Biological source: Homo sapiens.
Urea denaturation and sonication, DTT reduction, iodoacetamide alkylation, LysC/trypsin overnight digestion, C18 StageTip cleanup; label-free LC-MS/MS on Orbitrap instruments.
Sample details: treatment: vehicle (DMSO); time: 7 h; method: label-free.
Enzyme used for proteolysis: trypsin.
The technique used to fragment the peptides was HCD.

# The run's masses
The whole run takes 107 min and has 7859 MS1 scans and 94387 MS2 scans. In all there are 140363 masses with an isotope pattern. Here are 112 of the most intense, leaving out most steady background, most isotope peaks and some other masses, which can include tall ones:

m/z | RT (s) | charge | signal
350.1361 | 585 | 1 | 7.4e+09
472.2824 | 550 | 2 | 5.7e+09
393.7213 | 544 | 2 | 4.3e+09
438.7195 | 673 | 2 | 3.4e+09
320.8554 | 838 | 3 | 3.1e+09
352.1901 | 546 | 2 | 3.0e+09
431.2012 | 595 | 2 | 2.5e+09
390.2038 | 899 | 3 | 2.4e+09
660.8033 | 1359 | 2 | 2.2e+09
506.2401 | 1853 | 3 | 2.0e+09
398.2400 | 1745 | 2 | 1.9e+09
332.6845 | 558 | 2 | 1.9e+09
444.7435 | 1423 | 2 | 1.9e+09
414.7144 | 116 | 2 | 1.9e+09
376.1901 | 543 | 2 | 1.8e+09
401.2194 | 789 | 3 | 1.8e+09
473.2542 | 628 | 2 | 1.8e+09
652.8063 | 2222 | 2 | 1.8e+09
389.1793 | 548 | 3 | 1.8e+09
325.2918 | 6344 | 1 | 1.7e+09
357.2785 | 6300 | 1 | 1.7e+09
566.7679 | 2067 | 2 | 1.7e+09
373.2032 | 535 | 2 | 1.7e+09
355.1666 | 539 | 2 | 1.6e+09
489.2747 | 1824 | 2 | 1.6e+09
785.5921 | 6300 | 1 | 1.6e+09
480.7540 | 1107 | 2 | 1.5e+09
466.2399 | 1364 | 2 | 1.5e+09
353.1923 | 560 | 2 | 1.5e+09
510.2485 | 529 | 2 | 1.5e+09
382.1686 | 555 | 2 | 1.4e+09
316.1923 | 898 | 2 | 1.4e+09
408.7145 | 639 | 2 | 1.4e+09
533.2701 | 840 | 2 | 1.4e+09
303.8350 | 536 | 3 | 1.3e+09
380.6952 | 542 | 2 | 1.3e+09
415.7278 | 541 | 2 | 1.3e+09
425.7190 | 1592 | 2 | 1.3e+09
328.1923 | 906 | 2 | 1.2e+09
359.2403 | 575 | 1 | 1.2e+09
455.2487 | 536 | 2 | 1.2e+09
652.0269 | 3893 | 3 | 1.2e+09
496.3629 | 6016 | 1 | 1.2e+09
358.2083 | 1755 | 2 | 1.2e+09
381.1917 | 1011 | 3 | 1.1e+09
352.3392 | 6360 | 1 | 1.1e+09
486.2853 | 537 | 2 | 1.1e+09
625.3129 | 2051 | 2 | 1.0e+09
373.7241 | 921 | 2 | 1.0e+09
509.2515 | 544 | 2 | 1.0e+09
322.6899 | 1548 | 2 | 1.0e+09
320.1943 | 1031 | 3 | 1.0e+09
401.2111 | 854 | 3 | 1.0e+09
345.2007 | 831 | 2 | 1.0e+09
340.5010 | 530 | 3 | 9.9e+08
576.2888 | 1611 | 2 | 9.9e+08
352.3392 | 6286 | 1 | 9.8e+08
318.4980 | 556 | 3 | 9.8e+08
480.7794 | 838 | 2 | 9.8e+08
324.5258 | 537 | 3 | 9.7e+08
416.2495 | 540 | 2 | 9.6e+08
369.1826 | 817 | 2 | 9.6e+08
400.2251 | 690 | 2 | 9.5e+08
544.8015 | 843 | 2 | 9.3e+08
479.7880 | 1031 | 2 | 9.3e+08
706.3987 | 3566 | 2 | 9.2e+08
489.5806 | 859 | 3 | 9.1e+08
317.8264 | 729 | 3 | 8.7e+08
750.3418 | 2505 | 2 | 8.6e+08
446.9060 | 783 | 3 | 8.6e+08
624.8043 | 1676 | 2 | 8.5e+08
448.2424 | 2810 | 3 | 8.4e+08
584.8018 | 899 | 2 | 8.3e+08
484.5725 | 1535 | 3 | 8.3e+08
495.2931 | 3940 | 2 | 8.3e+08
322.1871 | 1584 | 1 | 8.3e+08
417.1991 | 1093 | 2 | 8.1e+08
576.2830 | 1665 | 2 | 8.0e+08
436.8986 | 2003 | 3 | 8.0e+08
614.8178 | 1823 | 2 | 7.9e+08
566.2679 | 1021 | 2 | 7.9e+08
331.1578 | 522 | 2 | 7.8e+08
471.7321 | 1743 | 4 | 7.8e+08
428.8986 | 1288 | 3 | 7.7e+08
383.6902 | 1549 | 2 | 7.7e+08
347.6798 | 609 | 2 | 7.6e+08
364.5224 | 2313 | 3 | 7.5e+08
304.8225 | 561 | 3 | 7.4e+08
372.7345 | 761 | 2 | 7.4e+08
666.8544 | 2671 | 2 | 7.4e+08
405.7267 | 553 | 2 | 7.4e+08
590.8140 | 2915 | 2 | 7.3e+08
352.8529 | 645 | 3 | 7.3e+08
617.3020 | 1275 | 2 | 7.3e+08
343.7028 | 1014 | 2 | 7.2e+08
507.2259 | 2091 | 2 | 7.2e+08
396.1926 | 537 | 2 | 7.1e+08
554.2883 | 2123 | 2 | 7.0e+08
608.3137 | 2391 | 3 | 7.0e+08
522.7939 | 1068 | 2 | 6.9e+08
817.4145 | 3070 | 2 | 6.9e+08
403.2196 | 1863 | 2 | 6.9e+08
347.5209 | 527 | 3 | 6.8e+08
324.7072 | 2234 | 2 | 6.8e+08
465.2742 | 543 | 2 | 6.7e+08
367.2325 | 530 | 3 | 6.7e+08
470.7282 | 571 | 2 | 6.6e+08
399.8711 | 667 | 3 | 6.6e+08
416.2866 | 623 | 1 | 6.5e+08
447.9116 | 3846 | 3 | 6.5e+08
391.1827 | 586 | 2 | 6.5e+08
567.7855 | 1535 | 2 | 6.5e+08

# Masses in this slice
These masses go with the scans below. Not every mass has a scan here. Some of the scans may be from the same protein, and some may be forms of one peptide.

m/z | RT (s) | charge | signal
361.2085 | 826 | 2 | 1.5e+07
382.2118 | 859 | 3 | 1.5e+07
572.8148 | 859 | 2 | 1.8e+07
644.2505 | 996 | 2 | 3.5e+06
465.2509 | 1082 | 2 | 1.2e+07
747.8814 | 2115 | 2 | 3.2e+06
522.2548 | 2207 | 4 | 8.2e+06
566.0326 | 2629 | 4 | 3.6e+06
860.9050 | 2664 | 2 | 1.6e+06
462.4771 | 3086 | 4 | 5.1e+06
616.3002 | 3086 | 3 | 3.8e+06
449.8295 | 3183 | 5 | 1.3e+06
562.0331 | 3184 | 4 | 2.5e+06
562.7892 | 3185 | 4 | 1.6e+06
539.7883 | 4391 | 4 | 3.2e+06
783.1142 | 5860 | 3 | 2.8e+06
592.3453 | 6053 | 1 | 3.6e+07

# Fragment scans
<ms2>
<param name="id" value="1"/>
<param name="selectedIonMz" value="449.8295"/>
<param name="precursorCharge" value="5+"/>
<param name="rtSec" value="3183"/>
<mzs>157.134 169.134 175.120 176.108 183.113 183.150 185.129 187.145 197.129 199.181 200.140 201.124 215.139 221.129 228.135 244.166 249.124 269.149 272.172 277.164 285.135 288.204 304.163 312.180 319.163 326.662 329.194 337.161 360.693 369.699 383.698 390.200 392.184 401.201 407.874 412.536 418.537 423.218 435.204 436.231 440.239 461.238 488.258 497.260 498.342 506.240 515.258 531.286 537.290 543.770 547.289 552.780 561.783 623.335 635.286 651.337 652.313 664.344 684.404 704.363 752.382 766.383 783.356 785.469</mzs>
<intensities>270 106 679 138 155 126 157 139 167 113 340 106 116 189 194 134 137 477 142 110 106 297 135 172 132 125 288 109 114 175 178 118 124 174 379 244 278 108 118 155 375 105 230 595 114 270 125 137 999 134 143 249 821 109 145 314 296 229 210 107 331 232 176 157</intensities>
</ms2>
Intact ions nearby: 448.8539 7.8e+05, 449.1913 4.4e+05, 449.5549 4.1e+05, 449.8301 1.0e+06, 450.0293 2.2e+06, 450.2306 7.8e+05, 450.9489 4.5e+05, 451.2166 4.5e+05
Peptide call: ELRETHLNELNIMDPQHR 99%
Source protein: SAM and SH3 domain-containing protein 3 (SASH3, O75995)
Matched peaks: y1 (175.120) | y2 (312.180) | y3 (440.239) | y4 (537.290) | y4^2 (269.149) | y5 (652.313) | y5^2 (326.662) | y6 (783.356) | y6^2 (392.184) | b6 (766.383) | b6^2 (383.698) | b8^2 (497.260) | b9^2 (561.783) | b12^3 (488.258) | y3-NH3 (423.218) | y5-NH3 (635.286) | b9-H2O^2 (552.780) | a2 (215.139) | int LN-CO (200.140) | int LN (228.135)

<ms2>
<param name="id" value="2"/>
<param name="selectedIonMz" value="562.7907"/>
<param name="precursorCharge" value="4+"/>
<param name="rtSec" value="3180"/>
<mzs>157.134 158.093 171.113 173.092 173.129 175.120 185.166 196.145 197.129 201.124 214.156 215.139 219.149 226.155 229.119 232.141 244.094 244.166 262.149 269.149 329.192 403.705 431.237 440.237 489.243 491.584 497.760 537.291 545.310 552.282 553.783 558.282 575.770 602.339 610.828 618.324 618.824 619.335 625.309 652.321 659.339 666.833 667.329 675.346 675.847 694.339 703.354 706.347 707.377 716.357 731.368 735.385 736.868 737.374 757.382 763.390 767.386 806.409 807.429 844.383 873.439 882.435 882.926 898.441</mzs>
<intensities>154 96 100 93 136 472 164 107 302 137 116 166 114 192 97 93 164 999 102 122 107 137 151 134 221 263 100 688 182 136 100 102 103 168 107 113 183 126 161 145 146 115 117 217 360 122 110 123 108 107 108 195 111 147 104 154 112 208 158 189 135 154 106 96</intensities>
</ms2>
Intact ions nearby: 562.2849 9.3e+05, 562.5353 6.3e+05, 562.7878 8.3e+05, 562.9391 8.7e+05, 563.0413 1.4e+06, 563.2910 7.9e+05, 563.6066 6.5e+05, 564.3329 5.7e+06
Peptide call: ELRETHLNELNIMDPQHR at M+3 75%
Source protein: SAM and SH3 domain-containing protein 3 (SASH3, O75995), if the peptide is right
Matched peaks: y1 (175.120) | y3 (440.237) | y4 (537.291) | y4^2 (269.149) | y5 (652.321) | b10^2 (618.324) | b11^2 (675.346) | y1-NH3 (158.093) | y12-H2O^2 (731.368) | b7-H2O^2 (431.237) | b11-NH3^2 (666.833) | a2 (215.139) | b10^2 isotope (618.824) | b11^2 isotope (675.847)

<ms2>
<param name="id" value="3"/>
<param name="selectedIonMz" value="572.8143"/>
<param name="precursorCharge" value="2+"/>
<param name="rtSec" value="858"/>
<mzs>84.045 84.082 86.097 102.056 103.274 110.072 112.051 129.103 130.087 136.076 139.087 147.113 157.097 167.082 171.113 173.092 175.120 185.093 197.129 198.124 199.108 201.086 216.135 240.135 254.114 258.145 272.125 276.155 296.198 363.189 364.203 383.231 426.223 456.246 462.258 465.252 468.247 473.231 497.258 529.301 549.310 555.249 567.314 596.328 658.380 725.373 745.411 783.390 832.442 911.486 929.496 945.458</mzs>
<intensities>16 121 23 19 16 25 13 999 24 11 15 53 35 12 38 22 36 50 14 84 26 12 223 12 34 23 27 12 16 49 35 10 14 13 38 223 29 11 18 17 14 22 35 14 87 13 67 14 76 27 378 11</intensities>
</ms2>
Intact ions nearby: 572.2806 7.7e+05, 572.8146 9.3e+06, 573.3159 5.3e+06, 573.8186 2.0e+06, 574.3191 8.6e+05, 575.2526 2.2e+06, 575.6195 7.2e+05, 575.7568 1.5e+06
Peptide call: SKPSSPVVSEK 99%
Source protein: SAM and SH3 domain-containing protein 3 (SASH3, O75995)
Matched peaks: y1 (147.113) | y2 (276.155) | y3 (363.189) | y4 (462.258) | y6 (658.380) | y7 (745.411) | y8 (832.442) | y9 (929.496) | y9^2 (465.252) | y10^2 (529.301) | b2 (216.135) | y1-H2O (129.103) | y1-NH3 (130.087) | y2-H2O (258.145) | y7-H2O^2 (364.203) | y9-H2O (911.486) | y9-H2O^2 (456.246) | b2-H2O (198.124) | b2-NH3 (199.108) | int PS-CO (157.097) | int PS-H2O (167.082) | int PS (185.093) | int PV (197.129) | int PSS-H2O (254.114) | int PSS (272.125) | int PVV (296.198) | int SPVV (383.231) | int PSSPV (468.247) | int PSSPVV (567.314) | immonium E-H2O (84.045) | immonium K-NH3 (84.082) | immonium E (102.056)

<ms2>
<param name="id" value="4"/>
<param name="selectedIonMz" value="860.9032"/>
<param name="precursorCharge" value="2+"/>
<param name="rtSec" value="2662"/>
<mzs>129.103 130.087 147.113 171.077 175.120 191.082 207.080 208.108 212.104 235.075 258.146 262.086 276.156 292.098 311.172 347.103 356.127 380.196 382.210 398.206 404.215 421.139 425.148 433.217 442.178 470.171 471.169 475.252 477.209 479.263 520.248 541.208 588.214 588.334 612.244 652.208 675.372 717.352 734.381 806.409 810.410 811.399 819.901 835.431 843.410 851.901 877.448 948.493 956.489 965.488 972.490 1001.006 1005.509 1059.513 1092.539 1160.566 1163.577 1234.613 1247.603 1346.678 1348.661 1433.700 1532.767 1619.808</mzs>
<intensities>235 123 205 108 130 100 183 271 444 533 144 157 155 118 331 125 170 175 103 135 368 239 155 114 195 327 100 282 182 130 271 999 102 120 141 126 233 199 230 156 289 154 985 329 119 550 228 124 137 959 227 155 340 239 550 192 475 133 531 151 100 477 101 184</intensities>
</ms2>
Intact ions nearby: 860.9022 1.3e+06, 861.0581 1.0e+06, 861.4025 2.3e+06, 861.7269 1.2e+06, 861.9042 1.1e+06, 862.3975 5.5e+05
Peptide call: QPM(+15.99)NAASGAAMSLAGAEK 99%
Source protein: Amino acid transporter heavy chain SLC3A2 (SLC3A2, P08195)
Matched peaks: y1 (147.113) | y2 (276.156) | y4 (404.215) | y5 (475.252) | y6 (588.334) | y7 (675.372) | y8 (806.409) | y9 (877.448) | y10 (948.493) | y11 (1005.509) | y12 (1092.539) | y13 (1163.577) | y14 (1234.613) | y15 (1348.661) | y1-H2O (129.103) | y1-NH3 (130.087) | y2-H2O (258.146) | b2-H2O (208.108) | b3-NH3 (356.127) | b4-NH3 (470.171) | b5-NH3 (541.208) | b6-NH3 (612.244) | precursor-H2O^2 (851.901)

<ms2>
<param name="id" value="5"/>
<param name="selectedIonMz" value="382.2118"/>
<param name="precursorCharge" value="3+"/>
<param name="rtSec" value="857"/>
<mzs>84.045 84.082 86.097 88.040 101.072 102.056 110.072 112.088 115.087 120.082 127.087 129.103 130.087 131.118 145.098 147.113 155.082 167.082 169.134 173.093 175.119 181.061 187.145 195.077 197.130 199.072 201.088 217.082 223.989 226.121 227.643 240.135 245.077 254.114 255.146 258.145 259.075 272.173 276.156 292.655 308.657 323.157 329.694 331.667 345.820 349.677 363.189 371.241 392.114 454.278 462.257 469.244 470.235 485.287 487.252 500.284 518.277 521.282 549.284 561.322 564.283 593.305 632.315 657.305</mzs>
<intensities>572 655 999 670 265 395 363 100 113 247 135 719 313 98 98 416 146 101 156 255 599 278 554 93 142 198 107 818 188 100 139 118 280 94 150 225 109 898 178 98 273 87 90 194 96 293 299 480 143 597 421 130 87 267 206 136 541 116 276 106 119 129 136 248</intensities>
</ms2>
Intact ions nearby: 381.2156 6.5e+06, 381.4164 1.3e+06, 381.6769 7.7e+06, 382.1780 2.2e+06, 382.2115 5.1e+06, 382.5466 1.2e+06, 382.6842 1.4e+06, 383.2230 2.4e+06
The same neutral mass as scan 3, in a different charge state and at about the same time. Shared peaks include that scan's y1, y2, y3 and y4.
Peptide call: SKPSSPVVSEK 99%
Source protein: SAM and SH3 domain-containing protein 3 (SASH3, O75995)
Matched peaks: y1 (147.113) | y2 (276.156) | y3 (363.189) | y4 (462.257) | y5 (561.322) | y6^2 (329.694) | b5 (487.252) | b6^2 (292.655) | y1-H2O (129.103) | y1-NH3 (130.087) | y2-H2O (258.145) | y3-H2O^2 (173.093) | b5-H2O (469.244) | immonium E-H2O (84.045) | immonium K-NH3 (84.082) | immonium E (102.056)

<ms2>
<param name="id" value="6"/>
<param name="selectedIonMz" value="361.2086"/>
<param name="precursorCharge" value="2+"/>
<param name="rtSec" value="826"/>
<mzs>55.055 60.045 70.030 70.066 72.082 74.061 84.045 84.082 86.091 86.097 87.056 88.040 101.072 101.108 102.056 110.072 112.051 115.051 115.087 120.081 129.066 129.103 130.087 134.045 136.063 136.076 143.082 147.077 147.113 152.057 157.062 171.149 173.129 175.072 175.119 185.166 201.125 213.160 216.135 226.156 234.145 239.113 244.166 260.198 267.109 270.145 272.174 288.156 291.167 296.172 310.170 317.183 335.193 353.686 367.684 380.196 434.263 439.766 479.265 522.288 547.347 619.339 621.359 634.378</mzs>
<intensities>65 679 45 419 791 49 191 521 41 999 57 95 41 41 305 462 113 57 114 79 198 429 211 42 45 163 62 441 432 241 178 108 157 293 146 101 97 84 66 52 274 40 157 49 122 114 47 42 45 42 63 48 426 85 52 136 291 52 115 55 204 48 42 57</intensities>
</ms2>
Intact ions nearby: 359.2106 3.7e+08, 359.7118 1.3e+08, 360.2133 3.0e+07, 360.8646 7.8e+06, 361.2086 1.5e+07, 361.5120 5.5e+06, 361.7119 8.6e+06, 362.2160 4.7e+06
Peptide call: SSLVTSK 99%
Source protein: Alpha-endosulfine (ENSA, O43768)
Matched peaks: y1 (147.113) | y2 (234.145) | y3 (335.193) | y4 (434.263) | y5 (547.347) | y6 (634.378) | b2 (175.072) | b3 (288.156) | y1-H2O (129.103) | y1-NH3 (130.087) | y2-H2O (216.135) | y3-H2O (317.183) | b2-H2O (157.062) | b3-H2O (270.145) | a1 (60.045) | a2 (147.077) | int SL-CO (173.129) | int LV-CO (185.166) | int SL (201.125) | int LV (213.160) | immonium V (72.082) | immonium T (74.061) | immonium K-NH3 (84.082) | immonium L/I (86.097) | immonium K (101.108)

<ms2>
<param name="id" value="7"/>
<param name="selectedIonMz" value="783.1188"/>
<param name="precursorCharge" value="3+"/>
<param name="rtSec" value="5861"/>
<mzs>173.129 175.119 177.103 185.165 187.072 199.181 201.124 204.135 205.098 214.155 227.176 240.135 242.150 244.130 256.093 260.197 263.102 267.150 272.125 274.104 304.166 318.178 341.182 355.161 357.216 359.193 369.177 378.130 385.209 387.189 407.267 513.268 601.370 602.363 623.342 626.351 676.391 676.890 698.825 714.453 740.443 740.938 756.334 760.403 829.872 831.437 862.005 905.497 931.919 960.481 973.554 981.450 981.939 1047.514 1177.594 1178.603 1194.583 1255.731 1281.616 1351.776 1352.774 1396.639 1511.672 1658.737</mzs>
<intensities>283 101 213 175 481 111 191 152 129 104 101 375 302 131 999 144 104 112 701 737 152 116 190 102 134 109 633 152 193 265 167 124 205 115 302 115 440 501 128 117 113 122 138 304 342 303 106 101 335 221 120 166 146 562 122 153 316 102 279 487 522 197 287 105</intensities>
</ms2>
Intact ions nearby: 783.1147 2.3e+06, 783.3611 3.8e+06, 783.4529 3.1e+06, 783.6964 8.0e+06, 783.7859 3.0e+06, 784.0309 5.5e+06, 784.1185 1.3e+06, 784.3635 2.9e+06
Peptide call: GDVIQIIEKPPVGTWLGLLNGK 90%
Source protein: SAM and SH3 domain-containing protein 3 (SASH3, O75995)
Matched peaks: y2 (204.135) | y3 (318.178) | y6 (601.370) | y7 (714.453) | y13 (1351.776) | y13^2 (676.391) | y14^2 (740.443) | b3 (272.125) | b4 (385.209) | b5 (513.268) | b6 (626.351) | y18-NH3^2 (973.554) | a3 (244.130) | a4 (357.216) | y13^2 isotope (676.890) | y13 isotope (1352.774)
Probably mixed in: DASIVGFFDDSFSEAHSEFLK/3 at m/z 783.36, with b2 (187.072) | y2 (260.197) | b3 (274.104) | b4 (387.189) | y3 (407.267) | y5 (623.342) | y6 (760.403) | y7 (831.437) | y8 (960.481) | y9 (1047.514) | y10 (1194.583) | y11 (1281.616) | y12 (1396.639) | y13 (1511.672) | y14 (1658.737)

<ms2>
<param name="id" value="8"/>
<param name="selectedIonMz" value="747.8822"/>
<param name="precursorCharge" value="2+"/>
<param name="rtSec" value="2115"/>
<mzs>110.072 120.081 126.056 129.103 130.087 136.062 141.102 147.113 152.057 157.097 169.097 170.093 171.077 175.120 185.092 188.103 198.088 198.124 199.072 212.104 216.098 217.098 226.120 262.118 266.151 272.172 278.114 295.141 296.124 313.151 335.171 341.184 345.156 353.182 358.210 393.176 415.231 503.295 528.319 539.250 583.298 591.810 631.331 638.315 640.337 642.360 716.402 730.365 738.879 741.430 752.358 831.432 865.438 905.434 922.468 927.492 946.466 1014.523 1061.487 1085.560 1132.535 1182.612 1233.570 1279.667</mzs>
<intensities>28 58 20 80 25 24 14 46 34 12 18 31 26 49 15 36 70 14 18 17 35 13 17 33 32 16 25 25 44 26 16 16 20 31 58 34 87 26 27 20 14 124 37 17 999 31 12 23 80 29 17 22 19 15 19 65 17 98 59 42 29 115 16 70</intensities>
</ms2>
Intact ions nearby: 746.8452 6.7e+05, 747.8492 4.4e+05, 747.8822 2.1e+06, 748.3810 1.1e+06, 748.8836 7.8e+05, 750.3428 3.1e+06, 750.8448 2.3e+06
Peptide call: QSPPASGEVNLGPNK 99%
Source protein: RILP-like protein 2 (RILPL2, Q969X0)
Matched peaks: y1 (147.113) | y3 (358.210) | y4 (415.231) | y5 (528.319) | y6 (642.360) | y7 (741.430) | y9 (927.492) | y10 (1014.523) | y11 (1085.560) | y12 (1182.612) | y12^2 (591.810) | y13 (1279.667) | y13^2 (640.337) | b2 (216.098) | b3 (313.151) | y1-H2O (129.103) | y1-NH3 (130.087) | y3-NH3 (341.184) | y12-NH3^2 (583.298) | y13-H2O^2 (631.331) | b2-H2O (198.088) | b2-NH3 (199.072) | b3-H2O (295.141) | b3-NH3 (296.124) | b4-NH3 (393.176) | a2 (188.103) | precursor-H2O^2 (738.879) | int PA-CO (141.102) | int SP-CO (157.097) | int PA (169.097) | int SP (185.092) | int PN (212.104) | int PPA (266.151) | int SPPA (353.182) | int PPASGE (539.250)

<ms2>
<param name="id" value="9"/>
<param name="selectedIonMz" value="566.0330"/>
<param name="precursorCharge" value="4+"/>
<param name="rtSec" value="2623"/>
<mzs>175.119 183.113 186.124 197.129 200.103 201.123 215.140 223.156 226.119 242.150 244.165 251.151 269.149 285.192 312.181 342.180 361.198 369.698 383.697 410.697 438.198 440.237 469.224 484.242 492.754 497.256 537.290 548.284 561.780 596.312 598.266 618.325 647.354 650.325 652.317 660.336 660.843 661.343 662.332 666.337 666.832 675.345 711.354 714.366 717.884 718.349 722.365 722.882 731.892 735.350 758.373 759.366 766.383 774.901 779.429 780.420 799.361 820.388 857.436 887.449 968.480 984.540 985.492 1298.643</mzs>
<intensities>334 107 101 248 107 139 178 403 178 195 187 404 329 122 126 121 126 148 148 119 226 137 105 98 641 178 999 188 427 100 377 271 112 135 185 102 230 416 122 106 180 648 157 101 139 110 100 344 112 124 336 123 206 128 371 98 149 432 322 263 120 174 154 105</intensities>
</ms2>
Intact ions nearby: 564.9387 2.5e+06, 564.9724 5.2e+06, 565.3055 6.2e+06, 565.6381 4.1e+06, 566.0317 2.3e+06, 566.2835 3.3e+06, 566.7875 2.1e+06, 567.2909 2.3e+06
Against scan 1, the neutral mass is about 15.99 Da heavier. The peaks in common include that scan's b8^2, b9^2, y1, y2, y3, y4, y4^2 and y5. Shifted by that mass: scan 1's y6 to 799.361.
Peptide call: ELRETHLNELNIM(+15.99)DPQHR 99%
Source protein: SAM and SH3 domain-containing protein 3 (SASH3, O75995)
Matched peaks: y1 (175.119) | y2 (312.181) | y3 (440.237) | y4 (537.290) | y4^2 (269.149) | y5 (652.317) | y6 (799.361) | y17^3 (711.354) | b6 (766.383) | b6^2 (383.697) | b8^2 (497.256) | b9^2 (561.780) | b10^2 (618.325) | b11^2 (675.345) | b12^2 (731.892) | y6-CH4SO (735.350) | b11-H2O^2 (666.337) | b11-NH3^2 (666.832) | b12-H2O^2 (722.882) | a2 (215.140)

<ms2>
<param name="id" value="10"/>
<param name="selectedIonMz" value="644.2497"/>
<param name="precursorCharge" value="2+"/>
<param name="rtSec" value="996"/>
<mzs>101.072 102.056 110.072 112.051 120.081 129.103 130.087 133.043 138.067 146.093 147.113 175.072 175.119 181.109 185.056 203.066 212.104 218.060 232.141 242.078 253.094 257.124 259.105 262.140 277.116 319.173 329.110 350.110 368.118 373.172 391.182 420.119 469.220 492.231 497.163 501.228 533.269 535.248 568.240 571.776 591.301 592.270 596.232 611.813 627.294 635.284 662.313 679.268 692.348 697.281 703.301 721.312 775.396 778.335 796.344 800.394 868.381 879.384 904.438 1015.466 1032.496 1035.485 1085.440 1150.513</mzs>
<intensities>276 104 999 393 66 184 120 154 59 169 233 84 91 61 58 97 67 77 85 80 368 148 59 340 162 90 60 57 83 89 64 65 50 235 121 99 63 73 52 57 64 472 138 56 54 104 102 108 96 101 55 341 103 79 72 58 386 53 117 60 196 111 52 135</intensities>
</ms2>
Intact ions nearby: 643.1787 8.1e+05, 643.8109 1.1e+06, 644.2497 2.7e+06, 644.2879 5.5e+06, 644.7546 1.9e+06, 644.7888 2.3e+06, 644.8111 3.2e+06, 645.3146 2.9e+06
Peptide call: DSGC(+57.02)FEGSESGR 99%
Source protein: SAM and SH3 domain-containing protein 3 (SASH3, O75995)
Matched peaks: y1 (175.119) | y2 (232.141) | y3 (319.173) | y5 (535.248) | y6 (592.270) | y7 (721.312) | y8 (868.381) | y10 (1085.440) | b2 (203.066) | b4 (420.119) | y7-H2O (703.301) | b2-H2O (185.056) | b3-H2O (242.078) | a2 (175.072) | immonium E (102.056) | immonium F (120.081) | immonium C(cam) (133.043)

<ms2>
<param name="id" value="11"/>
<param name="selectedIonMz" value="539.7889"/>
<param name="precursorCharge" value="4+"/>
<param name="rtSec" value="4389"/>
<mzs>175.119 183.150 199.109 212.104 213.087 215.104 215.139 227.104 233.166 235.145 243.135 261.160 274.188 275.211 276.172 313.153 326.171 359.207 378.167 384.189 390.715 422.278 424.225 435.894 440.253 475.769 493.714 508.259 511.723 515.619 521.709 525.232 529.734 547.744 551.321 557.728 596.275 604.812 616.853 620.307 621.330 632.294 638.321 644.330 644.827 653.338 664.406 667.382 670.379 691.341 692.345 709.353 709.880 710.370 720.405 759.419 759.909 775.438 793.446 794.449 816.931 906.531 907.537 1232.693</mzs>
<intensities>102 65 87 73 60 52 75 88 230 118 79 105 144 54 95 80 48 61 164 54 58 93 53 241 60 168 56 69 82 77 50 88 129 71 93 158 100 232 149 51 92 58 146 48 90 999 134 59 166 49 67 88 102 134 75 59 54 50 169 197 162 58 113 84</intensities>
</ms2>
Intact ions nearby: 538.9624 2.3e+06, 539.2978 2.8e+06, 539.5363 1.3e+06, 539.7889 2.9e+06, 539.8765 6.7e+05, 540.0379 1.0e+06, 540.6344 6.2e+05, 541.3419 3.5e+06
Peptide call: FIYVDVLPEEAVGHARPSR at M+1 99%
Source protein: SAM and SH3 domain-containing protein 3 (SASH3, O75995)
Matched peaks: y1 (175.119) | y3 (359.207) | y7^2 (390.715) | y8^2 (440.253) | y9^2 (475.769) | y11^2 (604.812) | y12^2 (653.338) | y12^3 (435.894) | y13^2 (709.880) | y14^2 (759.419) | y15^2 (816.931) | b2 (261.160) | b3 (424.225) | b5 (638.321) | y12-H2O^2 (644.330) | y12-NH3^2 (644.827) | b5-H2O (620.307) | a2 (233.166) | int PE-CO (199.109) | int VD (215.104) | int PE (227.104) | int YVD (378.167)

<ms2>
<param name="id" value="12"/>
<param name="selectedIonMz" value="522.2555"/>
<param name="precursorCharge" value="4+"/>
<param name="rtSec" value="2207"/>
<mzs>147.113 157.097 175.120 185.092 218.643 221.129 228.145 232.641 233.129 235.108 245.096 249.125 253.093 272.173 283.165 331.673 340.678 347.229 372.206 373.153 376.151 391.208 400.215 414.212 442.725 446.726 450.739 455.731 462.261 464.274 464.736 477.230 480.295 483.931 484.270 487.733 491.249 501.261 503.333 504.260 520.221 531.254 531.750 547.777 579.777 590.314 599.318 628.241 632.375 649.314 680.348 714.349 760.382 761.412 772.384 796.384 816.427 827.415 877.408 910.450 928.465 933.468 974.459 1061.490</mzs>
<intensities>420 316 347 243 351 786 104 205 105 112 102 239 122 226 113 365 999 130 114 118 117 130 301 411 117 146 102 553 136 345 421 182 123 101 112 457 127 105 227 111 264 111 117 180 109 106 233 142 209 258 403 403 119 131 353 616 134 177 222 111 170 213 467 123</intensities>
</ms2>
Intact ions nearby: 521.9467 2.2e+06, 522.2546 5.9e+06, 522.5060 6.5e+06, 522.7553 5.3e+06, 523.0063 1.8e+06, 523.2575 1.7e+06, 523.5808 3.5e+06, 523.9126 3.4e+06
Peptide call: ARVHTDFTPSPYDHDSLK 99%
Source protein: SAM and SH3 domain-containing protein 3 (SASH3, O75995)
Matched peaks: y1 (147.113) | y3 (347.229) | y4 (462.261) | y5 (599.318) | y6 (714.349) | y7 (877.408) | y8 (974.459) | y8^2 (487.733) | y9 (1061.490) | y9^2 (531.254) | y10^2 (579.777) | b2 (228.145) | b4 (464.274) | b4^2 (232.641) | b5^2 (283.165) | b6 (680.348) | b6^2 (340.678) | b7 (827.415) | b7^2 (414.212) | b8 (928.465) | b8^2 (464.736) | b6-H2O^2 (331.673) | b8-H2O (910.450) | b8-H2O^2 (455.731) | b9-H2O^2 (504.260) | b10-H2O^2 (547.777) | int PS-CO (157.097) | int PS (185.092) | int FT-CO (221.129) | int FT (249.125) | int DH (253.093) | int PYD (376.151) | int PYDHD (628.241)

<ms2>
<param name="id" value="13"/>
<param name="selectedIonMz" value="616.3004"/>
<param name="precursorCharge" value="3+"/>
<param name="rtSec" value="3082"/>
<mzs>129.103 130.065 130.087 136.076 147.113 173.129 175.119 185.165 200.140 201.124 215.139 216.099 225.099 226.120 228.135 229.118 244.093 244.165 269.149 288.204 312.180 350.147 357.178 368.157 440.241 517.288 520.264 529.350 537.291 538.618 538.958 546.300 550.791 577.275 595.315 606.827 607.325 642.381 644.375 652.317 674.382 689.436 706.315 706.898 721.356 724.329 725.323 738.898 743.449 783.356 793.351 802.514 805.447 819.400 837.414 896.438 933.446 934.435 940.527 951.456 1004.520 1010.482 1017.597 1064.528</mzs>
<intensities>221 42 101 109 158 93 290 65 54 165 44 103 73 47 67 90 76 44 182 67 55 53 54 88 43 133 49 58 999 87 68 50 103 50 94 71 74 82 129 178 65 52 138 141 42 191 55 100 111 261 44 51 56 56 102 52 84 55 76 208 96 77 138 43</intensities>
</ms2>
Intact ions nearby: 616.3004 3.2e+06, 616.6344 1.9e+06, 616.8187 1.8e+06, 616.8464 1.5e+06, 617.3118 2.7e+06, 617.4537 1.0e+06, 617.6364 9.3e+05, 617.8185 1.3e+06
Compared with scan 1, this peptide measures about 398.23 Da lighter. Shared peaks include that scan's y1, y2, y3, y4, y4^2, y5 and y6. Shifted by that mass: that scan's b6 to 368.157 (b3 here).
Peptide call: ETHLNELNIMDPQHR 99%
Source protein: SAM and SH3 domain-containing protein 3 (SASH3, O75995)
Matched peaks: y1 (175.119) | y2 (312.180) | y3 (440.241) | y4 (537.291) | y4^2 (269.149) | y5 (652.317) | y6 (783.356) | y7 (896.438) | y8 (1010.482) | b3 (368.157) | b6 (724.329) | b7 (837.414) | b8 (951.456) | b9 (1064.528) | y4-NH3 (520.264) | b3-H2O (350.147) | b5-H2O (577.275) | b6-H2O (706.315) | b7-H2O (819.400) | b8-H2O (933.446) | b8-NH3 (934.435) | int LN-CO (200.140) | int NE-CO (216.099) | int PQ (226.120) | int LN (228.135) | int NE (244.093) | int LNE (357.178)

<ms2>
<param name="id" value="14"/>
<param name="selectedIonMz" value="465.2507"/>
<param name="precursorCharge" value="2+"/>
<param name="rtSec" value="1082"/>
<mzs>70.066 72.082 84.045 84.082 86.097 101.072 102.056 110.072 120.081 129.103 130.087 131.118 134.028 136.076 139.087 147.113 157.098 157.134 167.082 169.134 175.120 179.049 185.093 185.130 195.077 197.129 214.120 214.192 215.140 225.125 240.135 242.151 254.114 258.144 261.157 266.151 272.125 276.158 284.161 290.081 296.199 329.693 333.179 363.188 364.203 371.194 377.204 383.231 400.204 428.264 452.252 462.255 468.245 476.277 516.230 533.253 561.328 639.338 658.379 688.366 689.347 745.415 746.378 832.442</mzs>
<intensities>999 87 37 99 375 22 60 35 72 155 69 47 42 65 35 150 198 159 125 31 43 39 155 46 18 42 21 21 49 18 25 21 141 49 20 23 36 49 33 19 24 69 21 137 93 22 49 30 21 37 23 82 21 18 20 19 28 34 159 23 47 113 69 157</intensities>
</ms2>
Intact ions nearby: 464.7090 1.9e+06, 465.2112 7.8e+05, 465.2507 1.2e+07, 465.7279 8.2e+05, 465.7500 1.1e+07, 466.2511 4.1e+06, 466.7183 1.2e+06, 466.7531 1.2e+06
Against scan 5, this peptide measures about 215.13 Da lighter. Shared peaks include that scan's y1, y2, y3, y4, y5 and y6^2. Moved by the same mass: that scan's b5 to 272.125 (b3 here).
Peptide call: PSSPVVSEK 99%
Source protein: SAM and SH3 domain-containing protein 3 (SASH3, O75995)
Matched peaks: y1 (147.113) | y2 (276.158) | y3 (363.188) | y4 (462.255) | y5 (561.328) | y6 (658.379) | y6^2 (329.693) | y7 (745.415) | y8 (832.442) | b2 (185.093) | b3 (272.125) | b5 (468.245) | y1-H2O (129.103) | y1-NH3 (130.087) | y2-H2O (258.144) | y7-H2O^2 (364.203) | b2-H2O (167.082) | b3-H2O (254.114) | a2 (157.098) | int PV-CO (169.134) | int PV (197.129) | int SPV-H2O (266.151) | int SPV (284.161) | int PVV (296.199) | int SSPV (371.194) | int SPVV (383.231) | immonium P (70.066) | immonium V (72.082) | immonium E-H2O (84.045) | immonium K-NH3 (84.082) | immonium E (102.056)

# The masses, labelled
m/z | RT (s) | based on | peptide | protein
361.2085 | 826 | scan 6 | SSLVTSK | ENSA
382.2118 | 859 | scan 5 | SKPSSPVVSEK | SASH3
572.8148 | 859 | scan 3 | SKPSSPVVSEK | SASH3
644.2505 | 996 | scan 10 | DSGC(+57.02)FEGSESGR | SASH3
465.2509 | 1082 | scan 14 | PSSPVVSEK | SASH3
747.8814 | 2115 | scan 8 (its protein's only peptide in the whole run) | QSPPASGEVNLGPNK | RILPL2 (rests on one peptide)
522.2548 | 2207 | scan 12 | ARVHTDFTPSPYDHDSLK | SASH3
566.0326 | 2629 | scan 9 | ELRETHLNELNIM(+15.99)DPQHR | SASH3
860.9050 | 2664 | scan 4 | QPM(+15.99)NAASGAAMSLAGAEK | SLC3A2
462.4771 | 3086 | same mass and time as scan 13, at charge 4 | ETHLNELNIMDPQHR | SASH3
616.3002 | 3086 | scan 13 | ETHLNELNIMDPQHR | SASH3
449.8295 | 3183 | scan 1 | ELRETHLNELNIMDPQHR | SASH3
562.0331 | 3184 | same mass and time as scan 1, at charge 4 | ELRETHLNELNIMDPQHR | SASH3
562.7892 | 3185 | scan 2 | ELRETHLNELNIMDPQHR at M+3 (uncertain) | SASH3, if the peptide is right
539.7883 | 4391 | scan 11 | FIYVDVLPEEAVGHARPSR at M+1 | SASH3
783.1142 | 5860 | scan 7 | GDVIQIIEKPPVGTWLGLLNGK | SASH3
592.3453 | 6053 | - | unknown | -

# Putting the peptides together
- Scans 1, 3, 5, 7, 9, 10, 11, 12, 13 and 14: 8 peptides of SAM and SH3 domain-containing protein 3 (SASH3, O75995). These scans cover residues 34-44, 178-195, 199-220, 226-244, 286-303 and 348-359 of its 380 residues. Scan 2 may belong here too.